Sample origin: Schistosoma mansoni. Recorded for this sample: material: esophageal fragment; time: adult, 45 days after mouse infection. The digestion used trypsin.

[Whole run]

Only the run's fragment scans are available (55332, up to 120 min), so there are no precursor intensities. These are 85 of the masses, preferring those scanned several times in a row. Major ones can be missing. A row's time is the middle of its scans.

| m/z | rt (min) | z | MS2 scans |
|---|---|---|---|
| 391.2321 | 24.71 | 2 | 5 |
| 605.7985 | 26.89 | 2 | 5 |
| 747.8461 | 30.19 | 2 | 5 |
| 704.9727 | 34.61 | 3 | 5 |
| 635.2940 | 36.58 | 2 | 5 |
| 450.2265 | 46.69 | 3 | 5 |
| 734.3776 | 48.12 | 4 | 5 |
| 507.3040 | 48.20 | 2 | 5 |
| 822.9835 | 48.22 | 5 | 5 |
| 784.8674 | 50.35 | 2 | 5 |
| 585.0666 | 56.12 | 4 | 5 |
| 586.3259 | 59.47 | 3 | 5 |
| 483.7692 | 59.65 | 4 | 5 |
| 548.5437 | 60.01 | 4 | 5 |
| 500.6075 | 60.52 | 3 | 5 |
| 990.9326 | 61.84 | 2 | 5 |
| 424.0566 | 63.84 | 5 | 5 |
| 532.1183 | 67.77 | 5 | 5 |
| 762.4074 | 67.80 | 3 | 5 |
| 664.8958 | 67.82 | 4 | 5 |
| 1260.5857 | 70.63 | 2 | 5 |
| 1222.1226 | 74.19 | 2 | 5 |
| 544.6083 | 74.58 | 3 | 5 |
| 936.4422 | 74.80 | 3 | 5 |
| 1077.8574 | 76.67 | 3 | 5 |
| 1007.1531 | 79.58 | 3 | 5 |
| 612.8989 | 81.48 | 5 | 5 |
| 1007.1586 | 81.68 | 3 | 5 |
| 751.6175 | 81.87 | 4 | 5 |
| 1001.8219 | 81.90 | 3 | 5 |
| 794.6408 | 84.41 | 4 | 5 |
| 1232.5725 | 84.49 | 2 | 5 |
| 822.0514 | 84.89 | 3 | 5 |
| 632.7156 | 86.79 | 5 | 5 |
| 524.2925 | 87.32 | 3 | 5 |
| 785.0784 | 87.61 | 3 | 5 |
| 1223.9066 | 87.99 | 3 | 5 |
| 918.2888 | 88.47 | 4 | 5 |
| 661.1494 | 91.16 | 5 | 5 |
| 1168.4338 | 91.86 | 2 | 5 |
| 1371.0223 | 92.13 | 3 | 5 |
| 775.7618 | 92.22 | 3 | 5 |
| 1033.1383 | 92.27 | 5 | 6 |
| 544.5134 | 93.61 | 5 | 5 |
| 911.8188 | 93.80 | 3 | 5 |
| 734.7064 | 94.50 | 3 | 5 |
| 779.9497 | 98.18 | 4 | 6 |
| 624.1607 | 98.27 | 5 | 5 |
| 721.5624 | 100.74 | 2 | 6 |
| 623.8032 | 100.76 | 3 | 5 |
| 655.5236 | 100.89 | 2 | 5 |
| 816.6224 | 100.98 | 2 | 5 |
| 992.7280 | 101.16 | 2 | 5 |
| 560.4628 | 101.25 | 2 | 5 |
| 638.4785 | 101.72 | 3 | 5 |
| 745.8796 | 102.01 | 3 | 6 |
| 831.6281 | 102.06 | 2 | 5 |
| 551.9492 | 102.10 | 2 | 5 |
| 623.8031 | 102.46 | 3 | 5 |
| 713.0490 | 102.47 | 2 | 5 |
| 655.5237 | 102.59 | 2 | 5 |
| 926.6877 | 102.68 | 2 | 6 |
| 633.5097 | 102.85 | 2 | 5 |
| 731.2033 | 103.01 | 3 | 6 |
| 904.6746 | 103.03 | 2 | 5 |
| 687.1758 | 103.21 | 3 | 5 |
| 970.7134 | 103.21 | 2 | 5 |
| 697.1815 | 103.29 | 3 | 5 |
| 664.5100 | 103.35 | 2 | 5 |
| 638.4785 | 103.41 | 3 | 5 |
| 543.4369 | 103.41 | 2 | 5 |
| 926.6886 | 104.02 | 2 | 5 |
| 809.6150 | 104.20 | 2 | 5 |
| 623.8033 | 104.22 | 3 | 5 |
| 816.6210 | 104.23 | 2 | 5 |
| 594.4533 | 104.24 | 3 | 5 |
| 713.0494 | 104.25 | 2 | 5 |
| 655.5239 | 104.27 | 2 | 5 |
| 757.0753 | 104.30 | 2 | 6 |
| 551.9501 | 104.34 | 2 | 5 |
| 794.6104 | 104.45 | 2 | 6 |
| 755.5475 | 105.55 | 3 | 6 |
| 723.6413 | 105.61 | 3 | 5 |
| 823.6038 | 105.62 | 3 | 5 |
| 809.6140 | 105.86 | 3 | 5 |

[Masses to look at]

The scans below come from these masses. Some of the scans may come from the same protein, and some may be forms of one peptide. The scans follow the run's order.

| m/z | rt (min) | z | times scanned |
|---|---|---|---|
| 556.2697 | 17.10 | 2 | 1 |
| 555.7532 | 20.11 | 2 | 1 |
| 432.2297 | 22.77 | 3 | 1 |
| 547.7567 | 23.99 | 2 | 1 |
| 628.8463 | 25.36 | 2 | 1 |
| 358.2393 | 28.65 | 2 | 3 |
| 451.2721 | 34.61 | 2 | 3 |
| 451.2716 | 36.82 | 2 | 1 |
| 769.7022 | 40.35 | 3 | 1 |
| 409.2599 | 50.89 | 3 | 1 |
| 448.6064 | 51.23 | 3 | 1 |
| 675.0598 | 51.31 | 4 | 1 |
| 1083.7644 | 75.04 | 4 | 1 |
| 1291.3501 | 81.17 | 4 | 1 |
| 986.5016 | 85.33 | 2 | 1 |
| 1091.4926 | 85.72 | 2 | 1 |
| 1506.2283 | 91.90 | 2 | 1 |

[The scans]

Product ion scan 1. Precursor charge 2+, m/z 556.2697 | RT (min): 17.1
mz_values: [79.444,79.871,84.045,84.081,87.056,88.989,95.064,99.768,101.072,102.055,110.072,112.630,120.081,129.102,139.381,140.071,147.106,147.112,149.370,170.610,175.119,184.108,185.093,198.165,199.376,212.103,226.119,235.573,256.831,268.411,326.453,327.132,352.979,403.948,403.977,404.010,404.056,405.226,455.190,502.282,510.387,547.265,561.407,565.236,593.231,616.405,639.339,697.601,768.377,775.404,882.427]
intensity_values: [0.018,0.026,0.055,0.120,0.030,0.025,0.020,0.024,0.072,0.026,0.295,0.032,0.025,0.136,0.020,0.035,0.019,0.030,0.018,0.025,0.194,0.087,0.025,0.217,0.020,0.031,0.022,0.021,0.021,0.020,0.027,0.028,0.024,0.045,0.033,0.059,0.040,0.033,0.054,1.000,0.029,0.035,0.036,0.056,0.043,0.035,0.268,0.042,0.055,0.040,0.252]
Fragment annotation:
  175.12 y1
  405.23 y3
  502.28 y4
  639.34 y5
  768.38 y6
  882.43 y7
  212.10 b2-H2O
  327.13 b3-NH3
  455.19 b4-H2O
  593.23 b5-NH3
  101.07 a1
  547.27 parent-H2O 2+
  84.05 immonium E-H2O
  87.06 immonium N
  102.06 immonium E
  110.07 immonium H
ID: QTNEHPMVR
How sure: very strong, 99%
Source protein: Deoxyhypusine hydroxylase (dohh, G4VSX8)

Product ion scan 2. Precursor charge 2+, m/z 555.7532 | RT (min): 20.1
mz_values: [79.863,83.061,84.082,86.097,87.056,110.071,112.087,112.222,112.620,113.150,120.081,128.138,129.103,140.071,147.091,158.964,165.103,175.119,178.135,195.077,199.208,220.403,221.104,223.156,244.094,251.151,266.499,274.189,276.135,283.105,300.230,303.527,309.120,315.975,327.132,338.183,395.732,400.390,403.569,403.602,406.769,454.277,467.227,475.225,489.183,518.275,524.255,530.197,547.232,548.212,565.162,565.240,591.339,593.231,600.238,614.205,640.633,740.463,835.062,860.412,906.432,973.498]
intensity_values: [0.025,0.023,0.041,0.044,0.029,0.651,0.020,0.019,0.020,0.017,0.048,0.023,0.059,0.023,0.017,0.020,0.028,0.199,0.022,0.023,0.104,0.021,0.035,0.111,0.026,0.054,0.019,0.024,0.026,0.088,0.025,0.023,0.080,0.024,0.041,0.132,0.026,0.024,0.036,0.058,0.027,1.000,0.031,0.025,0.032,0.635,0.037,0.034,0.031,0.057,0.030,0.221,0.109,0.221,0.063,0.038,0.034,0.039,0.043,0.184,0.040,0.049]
Fragment annotation:
  175.12 y1
  274.19 y2
  518.28 y4
  327.13 b3
  593.23 b5
  454.28 y4-CH4SO
  591.34 y5-CH4SO
  195.08 b2-H2O
  309.12 b3-H2O
  565.24 a5
  87.06 immonium N
  110.07 immonium H
  112.09 immonium R-NH3
ID: (-17.03)-QTNEHPM(+15.99)VR
How sure: strong, 95%
Source protein: Deoxyhypusine hydroxylase (dohh, G4VSX8)

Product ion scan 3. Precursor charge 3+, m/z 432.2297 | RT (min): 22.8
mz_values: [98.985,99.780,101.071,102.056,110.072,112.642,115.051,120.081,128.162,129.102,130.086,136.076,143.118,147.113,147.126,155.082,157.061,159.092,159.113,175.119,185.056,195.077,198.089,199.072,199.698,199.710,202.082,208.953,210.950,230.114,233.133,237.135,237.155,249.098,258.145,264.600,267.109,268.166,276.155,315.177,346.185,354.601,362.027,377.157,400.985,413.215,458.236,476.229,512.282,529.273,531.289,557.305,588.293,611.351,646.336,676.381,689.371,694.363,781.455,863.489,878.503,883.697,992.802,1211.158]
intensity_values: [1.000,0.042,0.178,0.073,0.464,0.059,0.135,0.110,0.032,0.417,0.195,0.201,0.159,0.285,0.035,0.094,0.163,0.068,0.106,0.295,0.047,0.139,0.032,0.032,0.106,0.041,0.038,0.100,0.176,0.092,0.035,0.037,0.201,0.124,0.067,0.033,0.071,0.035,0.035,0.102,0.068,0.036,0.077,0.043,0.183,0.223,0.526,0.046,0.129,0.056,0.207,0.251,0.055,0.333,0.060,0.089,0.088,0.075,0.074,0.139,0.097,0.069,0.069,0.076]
Fragment annotation:
  147.11 y1
  276.16 y2
  413.22 y3
  512.28 y4
  611.35 y5
  781.46 y7
  878.50 y8
  202.08 b2
  129.10 y1-H2O
  130.09 y1-NH3
  258.15 y2-H2O
  185.06 b2-NH3
  268.17 int(PGI)
  101.07 immonium Q
  102.06 immonium E
  110.07 immonium H
ID: SNQSPGIVVHEK
How sure: very strong, 99%
Source protein: type I protein arginine methyltransferase (A0A5K4FBJ5)

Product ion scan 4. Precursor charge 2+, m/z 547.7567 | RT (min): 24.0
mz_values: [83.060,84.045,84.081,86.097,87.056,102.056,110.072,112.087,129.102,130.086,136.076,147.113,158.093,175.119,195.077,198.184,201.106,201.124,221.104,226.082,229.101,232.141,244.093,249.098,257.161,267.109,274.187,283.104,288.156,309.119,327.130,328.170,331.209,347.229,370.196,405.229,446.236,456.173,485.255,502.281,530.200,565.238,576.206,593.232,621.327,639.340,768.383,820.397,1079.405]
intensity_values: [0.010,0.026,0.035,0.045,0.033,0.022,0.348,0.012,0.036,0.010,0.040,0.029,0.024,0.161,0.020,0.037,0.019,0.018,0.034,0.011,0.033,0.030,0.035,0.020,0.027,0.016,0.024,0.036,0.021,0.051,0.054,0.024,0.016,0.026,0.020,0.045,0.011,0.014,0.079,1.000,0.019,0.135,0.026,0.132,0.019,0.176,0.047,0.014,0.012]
Compared with scan 2, the neutral mass is about 15.99 Da lighter. The peaks in common include that scan's b3, b5, y1 and y2. Shifted by that mass: scan 2's y4 to 502.28.
Fragment annotation:
  175.12 y1
  274.19 y2
  405.23 y3
  502.28 y4
  639.34 y5
  768.38 y6
  327.13 b3
  456.17 b4
  593.23 b5
  158.09 y1-NH3
  257.16 y2-NH3
  485.26 y4-NH3
  195.08 b2-H2O
  309.12 b3-H2O
  576.21 b5-NH3
  84.05 a1
  565.24 a5
  201.11 int(PM-CO)
  226.08 int(NE-H2O)
  229.10 int(PM)
  244.09 int(NE)
  249.10 int(EH-H2O)
  267.11 int(EH)
  328.17 int(PMV)
  87.06 immonium N
  102.06 immonium E
  110.07 immonium H
  112.09 immonium R-NH3
ID: (-17.03)-QTNEHPMVR
How sure: very strong, 99%
Source protein: Deoxyhypusine hydroxylase (dohh, G4VSX8)

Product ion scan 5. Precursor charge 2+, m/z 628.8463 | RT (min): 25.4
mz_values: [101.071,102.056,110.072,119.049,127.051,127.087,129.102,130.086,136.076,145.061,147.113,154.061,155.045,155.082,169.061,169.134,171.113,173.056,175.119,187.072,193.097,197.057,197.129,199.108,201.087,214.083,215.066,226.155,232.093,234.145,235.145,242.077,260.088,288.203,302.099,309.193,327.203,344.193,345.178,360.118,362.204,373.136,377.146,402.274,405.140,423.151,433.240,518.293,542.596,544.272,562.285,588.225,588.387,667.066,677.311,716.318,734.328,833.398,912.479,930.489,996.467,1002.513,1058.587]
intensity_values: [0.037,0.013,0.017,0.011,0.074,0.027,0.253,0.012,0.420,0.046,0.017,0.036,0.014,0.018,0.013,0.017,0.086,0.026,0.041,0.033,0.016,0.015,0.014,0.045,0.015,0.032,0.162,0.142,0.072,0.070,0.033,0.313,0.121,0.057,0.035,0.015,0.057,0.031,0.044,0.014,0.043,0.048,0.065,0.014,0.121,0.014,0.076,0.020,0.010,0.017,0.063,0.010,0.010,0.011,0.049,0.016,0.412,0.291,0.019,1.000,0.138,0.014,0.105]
Fragment annotation:
  175.12 y1
  288.20 y2
  518.29 y4
  930.49 y8
  1058.59 y9
  199.11 b2
  327.20 b3
  912.48 y8-H2O
  309.19 b3-H2O
  171.11 a2
  102.06 immonium E
ID: TPKPVSETELR
How sure: very strong, 99%
Source protein: Deoxyhypusine hydroxylase (dohh, G4VSX8)

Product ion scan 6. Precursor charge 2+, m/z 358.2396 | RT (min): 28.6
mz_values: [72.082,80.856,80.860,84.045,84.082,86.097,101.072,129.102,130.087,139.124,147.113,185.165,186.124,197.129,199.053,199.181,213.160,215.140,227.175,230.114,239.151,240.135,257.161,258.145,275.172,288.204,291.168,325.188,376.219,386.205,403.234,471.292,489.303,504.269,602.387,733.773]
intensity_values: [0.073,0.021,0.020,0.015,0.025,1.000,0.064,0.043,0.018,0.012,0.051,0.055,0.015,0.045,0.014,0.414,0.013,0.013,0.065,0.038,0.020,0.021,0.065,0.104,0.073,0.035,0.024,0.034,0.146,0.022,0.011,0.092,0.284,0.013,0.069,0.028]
Fragment annotation:
  147.11 y1
  291.17 y3
  602.39 y6
  213.16 b2
  129.10 y1-H2O
  130.09 y1-NH3
  186.12 y2-H2O
  185.17 a2
  240.14 int(ISG-H2O)
  258.15 int(ISG)
  72.08 immonium V
  84.08 immonium K-NH3
  86.10 immonium L/I
ID: IVVISGK
How sure: moderate, 65%
Source protein: Probable histone-arginine methyltransferase CARM1 (CARM1, A0A3Q0KHE7), if the peptide is right

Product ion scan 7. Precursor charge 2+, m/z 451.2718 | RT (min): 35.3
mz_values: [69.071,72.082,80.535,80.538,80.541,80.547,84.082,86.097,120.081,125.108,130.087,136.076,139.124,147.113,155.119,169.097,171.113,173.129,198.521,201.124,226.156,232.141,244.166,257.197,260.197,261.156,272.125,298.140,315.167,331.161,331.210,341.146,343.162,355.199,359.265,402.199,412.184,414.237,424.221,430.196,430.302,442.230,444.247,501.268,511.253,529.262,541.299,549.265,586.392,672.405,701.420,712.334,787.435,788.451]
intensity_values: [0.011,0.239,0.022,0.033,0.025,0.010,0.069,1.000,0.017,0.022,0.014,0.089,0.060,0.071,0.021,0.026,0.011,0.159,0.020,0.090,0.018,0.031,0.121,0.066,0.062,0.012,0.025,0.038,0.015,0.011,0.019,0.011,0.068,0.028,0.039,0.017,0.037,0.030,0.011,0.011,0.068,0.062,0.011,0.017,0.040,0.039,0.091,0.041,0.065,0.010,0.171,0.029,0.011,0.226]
Fragment annotation:
  147.11 y1
  260.20 y2
  788.45 y7
  414.24 b4
  130.09 y1-NH3
  173.13 int(SL-CO)
  201.12 int(SL)
  315.17 int(NSL)
  430.20 int(NSLD)
  72.08 immonium V
  84.08 immonium K-NH3
  86.10 immonium L/I
ID: IVNSLDLK
How sure: weak, 60%
Other possibilities: IDSINVLK (very weak, 15%)
The fragments do not clearly separate these candidates.
Source protein: Probable histone-arginine methyltransferase CARM1 (CARM1, A0A3Q0KHE7), if the peptide is right

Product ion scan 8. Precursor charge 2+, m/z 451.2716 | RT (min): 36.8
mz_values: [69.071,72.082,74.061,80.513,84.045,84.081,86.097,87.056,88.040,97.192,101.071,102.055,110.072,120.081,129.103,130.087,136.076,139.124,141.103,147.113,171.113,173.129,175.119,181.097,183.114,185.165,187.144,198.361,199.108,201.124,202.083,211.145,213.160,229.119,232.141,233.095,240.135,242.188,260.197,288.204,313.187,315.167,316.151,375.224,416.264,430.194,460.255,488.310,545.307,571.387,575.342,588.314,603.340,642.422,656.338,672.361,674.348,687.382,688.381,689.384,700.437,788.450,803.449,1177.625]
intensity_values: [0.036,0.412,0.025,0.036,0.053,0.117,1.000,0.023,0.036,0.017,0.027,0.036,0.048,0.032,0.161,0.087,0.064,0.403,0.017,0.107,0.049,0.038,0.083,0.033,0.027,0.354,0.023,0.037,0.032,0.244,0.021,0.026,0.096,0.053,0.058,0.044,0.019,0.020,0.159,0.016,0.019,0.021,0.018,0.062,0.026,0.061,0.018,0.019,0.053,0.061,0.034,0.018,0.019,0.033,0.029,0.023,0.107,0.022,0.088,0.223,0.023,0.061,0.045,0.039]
Fragment annotation:
  147.11 y1
  260.20 y2
  375.22 y3
  488.31 y4
  575.34 y5
  689.38 y6
  788.45 y7
  213.16 b2
  129.10 y1-H2O
  130.09 y1-NH3
  242.19 y2-H2O
  672.36 y6-NH3
  185.17 a2
  173.13 int(SL-CO)
  183.11 int(SL-H2O)
  201.12 int(SL)
  202.08 int(NS)
  229.12 int(LD)
  315.17 int(NSL)
  316.15 int(SLD)
  430.19 int(NSLD)
  72.08 immonium V
  84.08 immonium K-NH3
  86.10 immonium L/I
  87.06 immonium N
  88.04 immonium D
ID: IVNSLDLK
How sure: very strong, 99%
Source protein: Probable histone-arginine methyltransferase CARM1 (CARM1, A0A3Q0KHE7)

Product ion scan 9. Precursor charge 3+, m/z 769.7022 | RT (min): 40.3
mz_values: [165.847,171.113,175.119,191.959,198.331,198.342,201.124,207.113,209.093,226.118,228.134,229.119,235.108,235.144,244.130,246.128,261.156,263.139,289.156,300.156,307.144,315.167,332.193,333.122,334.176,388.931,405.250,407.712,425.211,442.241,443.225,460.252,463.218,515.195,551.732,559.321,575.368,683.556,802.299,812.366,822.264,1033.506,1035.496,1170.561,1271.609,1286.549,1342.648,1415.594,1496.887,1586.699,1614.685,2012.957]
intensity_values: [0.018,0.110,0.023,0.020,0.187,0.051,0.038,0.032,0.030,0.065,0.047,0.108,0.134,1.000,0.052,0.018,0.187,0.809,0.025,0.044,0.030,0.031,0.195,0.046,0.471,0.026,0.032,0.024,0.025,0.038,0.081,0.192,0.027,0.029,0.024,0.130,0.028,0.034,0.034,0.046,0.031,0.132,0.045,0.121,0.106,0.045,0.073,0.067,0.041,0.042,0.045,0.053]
Fragment annotation:
  261.16 y2
  332.19 y3
  460.25 y4
  559.32 y5
  1033.51 y9
  1170.56 y10
  1271.61 y11
  1342.65 y12
  263.14 b2
  334.18 b3
  244.13 y2-NH3
  315.17 y3-NH3
  442.24 y4-H2O
  443.23 y4-NH3
  235.14 a2
  171.11 int(AV)
  201.12 int(SL)
  207.11 int(YA-CO)
  228.13 int(VQ)
  229.12 int(VE)
  235.11 int(YA)
  300.16 int(AVE)
  333.12 int(SNM)
  463.22 int(YAVE)
ID: VYAVEASNMATHC(+57.02)NSLVQANK
How sure: very strong, 99%
Source protein: Probable histone-arginine methyltransferase CARM1 (CARM1, A0A3Q0KHE7)

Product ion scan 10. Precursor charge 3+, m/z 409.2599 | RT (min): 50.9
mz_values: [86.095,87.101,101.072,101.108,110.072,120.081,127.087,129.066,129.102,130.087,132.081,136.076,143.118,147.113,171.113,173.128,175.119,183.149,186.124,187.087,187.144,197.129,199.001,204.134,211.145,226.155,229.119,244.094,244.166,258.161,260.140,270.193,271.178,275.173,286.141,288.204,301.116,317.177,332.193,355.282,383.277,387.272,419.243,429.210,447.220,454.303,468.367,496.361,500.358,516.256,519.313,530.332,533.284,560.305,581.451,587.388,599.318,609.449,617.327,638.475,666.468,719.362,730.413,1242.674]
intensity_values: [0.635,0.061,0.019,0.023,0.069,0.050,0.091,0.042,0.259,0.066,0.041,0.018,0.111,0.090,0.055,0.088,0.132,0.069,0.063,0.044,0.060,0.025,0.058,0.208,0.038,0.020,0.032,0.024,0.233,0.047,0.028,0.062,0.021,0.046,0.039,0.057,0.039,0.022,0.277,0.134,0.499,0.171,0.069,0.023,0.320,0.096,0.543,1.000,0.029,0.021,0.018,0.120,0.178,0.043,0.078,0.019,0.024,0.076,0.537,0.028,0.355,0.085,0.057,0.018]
Fragment annotation:
  147.11 y1
  204.13 y2
  275.17 y3
  332.19 y4
  447.22 y5
  560.31 y6
  617.33 y7
  730.41 y8
  270.19 b2
  383.28 b3
  496.36 b4
  609.45 b5
  666.47 b6
  129.10 y1-H2O
  130.09 y1-NH3
  186.12 y2-H2O
  429.21 y5-H2O
  599.32 y7-H2O
  127.09 b2-NH3 2+
  355.28 a3
  468.37 a4
  581.45 a5
  638.48 a6
  101.07 int(GA-CO)
  129.07 int(GA)
  143.12 int(LG-CO)
  171.11 int(LG)
  229.12 int(LD)
  244.09 int(DGA)
  286.14 int(GLD)
  301.12 int(DGAG)
  86.10 immonium L/I
  101.11 immonium K
ID: RILILGLDGAGK
How sure: very strong, 99%
Source protein: ADP-ribosylation factor-like protein 1 (G4LXT7)

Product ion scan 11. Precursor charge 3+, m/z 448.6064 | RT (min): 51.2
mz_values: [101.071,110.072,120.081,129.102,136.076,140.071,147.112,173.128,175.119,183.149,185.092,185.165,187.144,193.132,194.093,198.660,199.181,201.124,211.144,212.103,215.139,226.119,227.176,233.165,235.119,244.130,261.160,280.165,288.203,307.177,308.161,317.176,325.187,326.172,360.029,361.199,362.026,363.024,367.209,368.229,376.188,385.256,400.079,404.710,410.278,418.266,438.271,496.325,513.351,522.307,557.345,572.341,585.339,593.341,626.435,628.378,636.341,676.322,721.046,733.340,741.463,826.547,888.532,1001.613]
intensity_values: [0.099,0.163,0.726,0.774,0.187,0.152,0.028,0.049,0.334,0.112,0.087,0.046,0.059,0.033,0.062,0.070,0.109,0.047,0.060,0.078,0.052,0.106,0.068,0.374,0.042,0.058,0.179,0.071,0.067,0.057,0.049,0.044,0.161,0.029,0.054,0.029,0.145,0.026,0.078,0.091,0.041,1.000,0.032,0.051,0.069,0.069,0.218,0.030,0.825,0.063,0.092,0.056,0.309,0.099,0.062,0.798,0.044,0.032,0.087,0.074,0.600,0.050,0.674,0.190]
Fragment annotation:
  175.12 y1
  288.20 y2
  385.26 y3
  193.13 y3 2+
  513.35 y4
  628.38 y5
  741.46 y6
  888.53 y7
  1001.61 y8
  368.23 y3-NH3
  496.33 y4-NH3
  212.10 b2-H2O
  325.19 b3-H2O
  326.17 b3-NH3
  438.27 b4-H2O
  101.07 a1
  183.15 int(PI-CO)
  187.14 int(TL-CO)
  199.18 int(LL-CO)
  211.14 int(PI)
  215.14 int(TL)
  227.18 int(LL)
  233.17 int(LF-CO)
  244.13 int(DK)
  261.16 int(LF)
  376.19 int(FLD)
  120.08 immonium F
ID: QTLLFLDKPIR
How sure: very strong, 99%
Source protein: type I protein arginine methyltransferase (A0A5K4FBJ5)

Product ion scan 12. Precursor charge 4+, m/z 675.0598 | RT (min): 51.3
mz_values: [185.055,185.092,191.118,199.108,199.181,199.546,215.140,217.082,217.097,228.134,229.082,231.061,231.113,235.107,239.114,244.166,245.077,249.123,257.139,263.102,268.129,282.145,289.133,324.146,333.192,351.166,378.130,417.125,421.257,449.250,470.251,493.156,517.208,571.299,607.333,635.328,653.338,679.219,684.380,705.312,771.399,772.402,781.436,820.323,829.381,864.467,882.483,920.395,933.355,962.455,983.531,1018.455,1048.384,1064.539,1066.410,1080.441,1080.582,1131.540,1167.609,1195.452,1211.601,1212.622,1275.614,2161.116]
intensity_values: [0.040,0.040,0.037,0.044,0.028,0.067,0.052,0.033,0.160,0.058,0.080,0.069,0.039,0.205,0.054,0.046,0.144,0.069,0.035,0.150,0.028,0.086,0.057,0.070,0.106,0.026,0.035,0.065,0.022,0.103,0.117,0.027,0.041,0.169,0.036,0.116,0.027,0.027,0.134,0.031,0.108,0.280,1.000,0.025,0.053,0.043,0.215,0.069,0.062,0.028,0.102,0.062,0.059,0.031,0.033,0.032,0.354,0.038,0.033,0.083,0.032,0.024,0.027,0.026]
Fragment annotation:
  333.19 y2
  470.25 y3
  571.30 y4
  684.38 y5
  781.44 y6
  882.48 y7
  983.53 y8
  1080.58 y9
  1167.61 y10
  263.10 b2
  378.13 b3
  493.16 b4
  679.22 b6
  1066.41 b9
  1195.45 b10
  864.47 y7-H2O
  235.11 a2
  185.09 int(SP)
  199.11 int(PT)
  215.14 int(LT)
  231.06 int(DD)
  239.11 int(TH)
  289.13 int(C(+57.02)K)
  324.15 int(HW)
  417.13 int(DDDA)
  449.25 int(PLTH)
  635.33 int(PLTHW)
ID: FDDDADC(+57.02)KVEFSTSPTTPLTHWK
How sure: very strong, 99%
Source protein: type I protein arginine methyltransferase (A0A5K4FBJ5)

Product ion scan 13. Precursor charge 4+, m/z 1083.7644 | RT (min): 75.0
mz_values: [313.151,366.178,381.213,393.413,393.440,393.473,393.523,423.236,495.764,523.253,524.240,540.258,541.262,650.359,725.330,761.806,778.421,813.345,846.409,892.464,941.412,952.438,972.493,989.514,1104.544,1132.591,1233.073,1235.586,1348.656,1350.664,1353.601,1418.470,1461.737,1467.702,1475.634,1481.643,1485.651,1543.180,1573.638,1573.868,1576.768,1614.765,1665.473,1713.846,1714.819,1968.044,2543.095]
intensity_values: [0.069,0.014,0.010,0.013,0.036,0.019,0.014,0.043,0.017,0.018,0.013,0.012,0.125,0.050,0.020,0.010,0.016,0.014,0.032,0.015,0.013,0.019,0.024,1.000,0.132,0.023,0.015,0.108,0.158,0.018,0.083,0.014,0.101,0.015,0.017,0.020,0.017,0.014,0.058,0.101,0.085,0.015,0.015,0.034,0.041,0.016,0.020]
Fragment annotation:
  423.24 y3
  650.36 y5
  778.42 y6
  892.46 y7
  989.51 y8
  1104.54 y9
  1235.59 y10
  1348.66 y11
  1461.74 y12
  1576.77 y13
  1713.85 y14
  1614.77 b28 2+
  972.49 y8-NH3
  313.15 int(PNT)
  366.18 int(LHD)
  540.26 int(PAHSF)
  541.26 int(PNTID)
ID: LFPNTIDPAHSFTGDQQYTDEQLHDLLMDPNQNLFTR
How sure: strong, 90%
Source protein: Deoxyhypusine hydroxylase (dohh, G4VSX8)

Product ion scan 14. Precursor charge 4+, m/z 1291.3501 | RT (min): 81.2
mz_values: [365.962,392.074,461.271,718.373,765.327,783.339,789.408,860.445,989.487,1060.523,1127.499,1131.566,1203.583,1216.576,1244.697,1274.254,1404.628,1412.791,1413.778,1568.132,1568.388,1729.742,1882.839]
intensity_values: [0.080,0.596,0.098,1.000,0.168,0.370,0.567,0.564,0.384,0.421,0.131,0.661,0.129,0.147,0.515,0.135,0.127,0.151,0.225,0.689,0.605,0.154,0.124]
Fragment annotation: none made
ID: no confident match

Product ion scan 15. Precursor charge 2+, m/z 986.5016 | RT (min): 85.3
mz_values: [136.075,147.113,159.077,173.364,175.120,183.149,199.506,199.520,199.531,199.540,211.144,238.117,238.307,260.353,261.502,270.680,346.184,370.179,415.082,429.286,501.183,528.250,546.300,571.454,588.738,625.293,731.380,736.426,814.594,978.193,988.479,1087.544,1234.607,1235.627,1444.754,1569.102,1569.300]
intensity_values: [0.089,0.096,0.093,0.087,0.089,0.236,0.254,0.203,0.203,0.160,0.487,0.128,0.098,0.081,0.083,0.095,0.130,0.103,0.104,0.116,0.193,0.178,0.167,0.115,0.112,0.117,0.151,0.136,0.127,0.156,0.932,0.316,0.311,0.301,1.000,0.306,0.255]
Fragment annotation:
  175.12 y1
  346.18 y3
  546.30 y5
  731.38 y7
  988.48 y9
  1087.54 y10
  1234.61 y11
  1444.75 y13
  370.18 b3
  528.25 b5
  625.29 b6
  159.08 int(GT)
  183.15 int(PL-CO)
  211.14 int(PL)
ID: C(+39.99)LLGTPLFVQEGQSLNGR
How sure: moderate, 70%
Source protein: Probable histone-arginine methyltransferase CARM1 (CARM1, A0A3Q0KHE7), if the peptide is right

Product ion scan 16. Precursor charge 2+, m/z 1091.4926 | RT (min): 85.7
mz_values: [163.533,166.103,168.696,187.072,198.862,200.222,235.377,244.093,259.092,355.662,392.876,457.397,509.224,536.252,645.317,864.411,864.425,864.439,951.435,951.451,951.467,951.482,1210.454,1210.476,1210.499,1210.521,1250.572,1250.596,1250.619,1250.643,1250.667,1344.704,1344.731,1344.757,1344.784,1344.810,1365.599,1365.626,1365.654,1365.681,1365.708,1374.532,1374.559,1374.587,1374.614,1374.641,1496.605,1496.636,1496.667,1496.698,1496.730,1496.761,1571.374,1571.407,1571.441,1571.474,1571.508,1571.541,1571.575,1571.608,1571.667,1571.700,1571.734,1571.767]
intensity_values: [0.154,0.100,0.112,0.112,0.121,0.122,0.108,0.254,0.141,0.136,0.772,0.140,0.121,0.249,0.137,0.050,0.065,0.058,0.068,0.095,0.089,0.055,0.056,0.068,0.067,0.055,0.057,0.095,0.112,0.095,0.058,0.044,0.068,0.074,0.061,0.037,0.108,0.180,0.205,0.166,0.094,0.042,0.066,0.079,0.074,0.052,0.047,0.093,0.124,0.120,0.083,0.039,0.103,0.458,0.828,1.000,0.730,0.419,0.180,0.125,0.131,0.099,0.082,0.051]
Fragment annotation:
  536.25 y4
  864.43 y7
  951.45 y8
  1250.62 y10
  1365.65 y11
  1496.70 y12
  187.07 b2
  244.09 b3
ID: GEGLEEAMDWLSNTLC(+57.02)TQK
How sure: strong, 90%
Source protein: ADP-ribosylation factor-like protein 1 (G4LXT7)

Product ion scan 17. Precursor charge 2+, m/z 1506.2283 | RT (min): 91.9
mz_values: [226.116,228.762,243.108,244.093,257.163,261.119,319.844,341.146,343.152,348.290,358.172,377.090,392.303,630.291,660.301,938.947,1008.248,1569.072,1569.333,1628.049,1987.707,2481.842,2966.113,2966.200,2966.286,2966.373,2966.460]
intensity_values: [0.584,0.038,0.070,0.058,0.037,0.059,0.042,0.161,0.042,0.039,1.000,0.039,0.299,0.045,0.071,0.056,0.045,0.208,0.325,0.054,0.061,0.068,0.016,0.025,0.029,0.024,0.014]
Fragment annotation:
  261.12 y2
  358.17 y3
  660.30 b6
  243.11 y2-H2O
  244.09 y2-NH3
  341.15 y3-NH3
  630.29 int(PEQFQ)
ID: ESC(+57.02)VLALDIANYIASPEQFQYAAVPQN
How sure: weak, 60%
Source protein: Deoxyhypusine hydroxylase (dohh, G4VSX8), if the peptide is right

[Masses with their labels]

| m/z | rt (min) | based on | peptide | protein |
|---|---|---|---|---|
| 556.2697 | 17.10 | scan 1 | QTNEHPMVR | dohh |
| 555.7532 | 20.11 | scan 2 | (-17.03)-QTNEHPM(+15.99)VR | dohh |
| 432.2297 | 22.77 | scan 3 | SNQSPGIVVHEK | type I protein arginine methyltransferase (A0A5K4FBJ5) |
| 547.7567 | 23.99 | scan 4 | (-17.03)-QTNEHPMVR | dohh |
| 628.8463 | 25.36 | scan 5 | TPKPVSETELR | dohh |
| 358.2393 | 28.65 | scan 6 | IVVISGK (uncertain) | CARM1, if the peptide is right |
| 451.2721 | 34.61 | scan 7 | IVNSLDLK (uncertain) | CARM1, if the peptide is right |
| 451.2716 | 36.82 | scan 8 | IVNSLDLK | CARM1 |
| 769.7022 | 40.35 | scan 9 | VYAVEASNMATHC(+57.02)NSLVQANK | CARM1 |
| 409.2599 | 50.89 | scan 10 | RILILGLDGAGK | ADP-ribosylation factor-like protein 1 (G4LXT7) |
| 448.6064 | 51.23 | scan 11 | QTLLFLDKPIR | type I protein arginine methyltransferase (A0A5K4FBJ5) |
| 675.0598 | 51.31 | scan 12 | FDDDADC(+57.02)KVEFSTSPTTPLTHWK | type I protein arginine methyltransferase (A0A5K4FBJ5) |
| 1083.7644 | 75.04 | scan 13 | LFPNTIDPAHSFTGDQQYTDEQLHDLLMDPNQNLFTR | dohh |
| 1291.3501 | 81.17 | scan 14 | unknown | - |
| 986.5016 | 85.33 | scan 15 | C(+39.99)LLGTPLFVQEGQSLNGR (uncertain) | CARM1, if the peptide is right |
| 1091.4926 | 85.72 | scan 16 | GEGLEEAMDWLSNTLC(+57.02)TQK | ADP-ribosylation factor-like protein 1 (G4LXT7) |
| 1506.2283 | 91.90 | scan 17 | ESC(+57.02)VLALDIANYIASPEQFQYAAVPQN (uncertain) | dohh, if the peptide is right |

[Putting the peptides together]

- Scans 1, 2, 4, 5 and 13: 3 peptides of Deoxyhypusine hydroxylase (dohh, G4VSX8). These scans cover residues 2-12, 170-206 and 272-280 of its 358 residues. Scan 17 may belong here too.
- Scans 3, 11 and 12: 3 peptides of type I protein arginine methyltransferase (A0A5K4FBJ5). These scans cover residues 129-140 and 474-507 of its 553 residues.
- Scans 8 and 9: 2 peptides of Probable histone-arginine methyltransferase CARM1 (CARM1, A0A3Q0KHE7). These scans cover residues 191-211 and 513-520 of its 737 residues. Scans 6, 7 and 15 may belong here too.
- Scans 10 and 16: 2 peptides of ADP-ribosylation factor-like protein 1 (G4LXT7). These scans cover residues 18-29 and 162-180 of its 180 residues.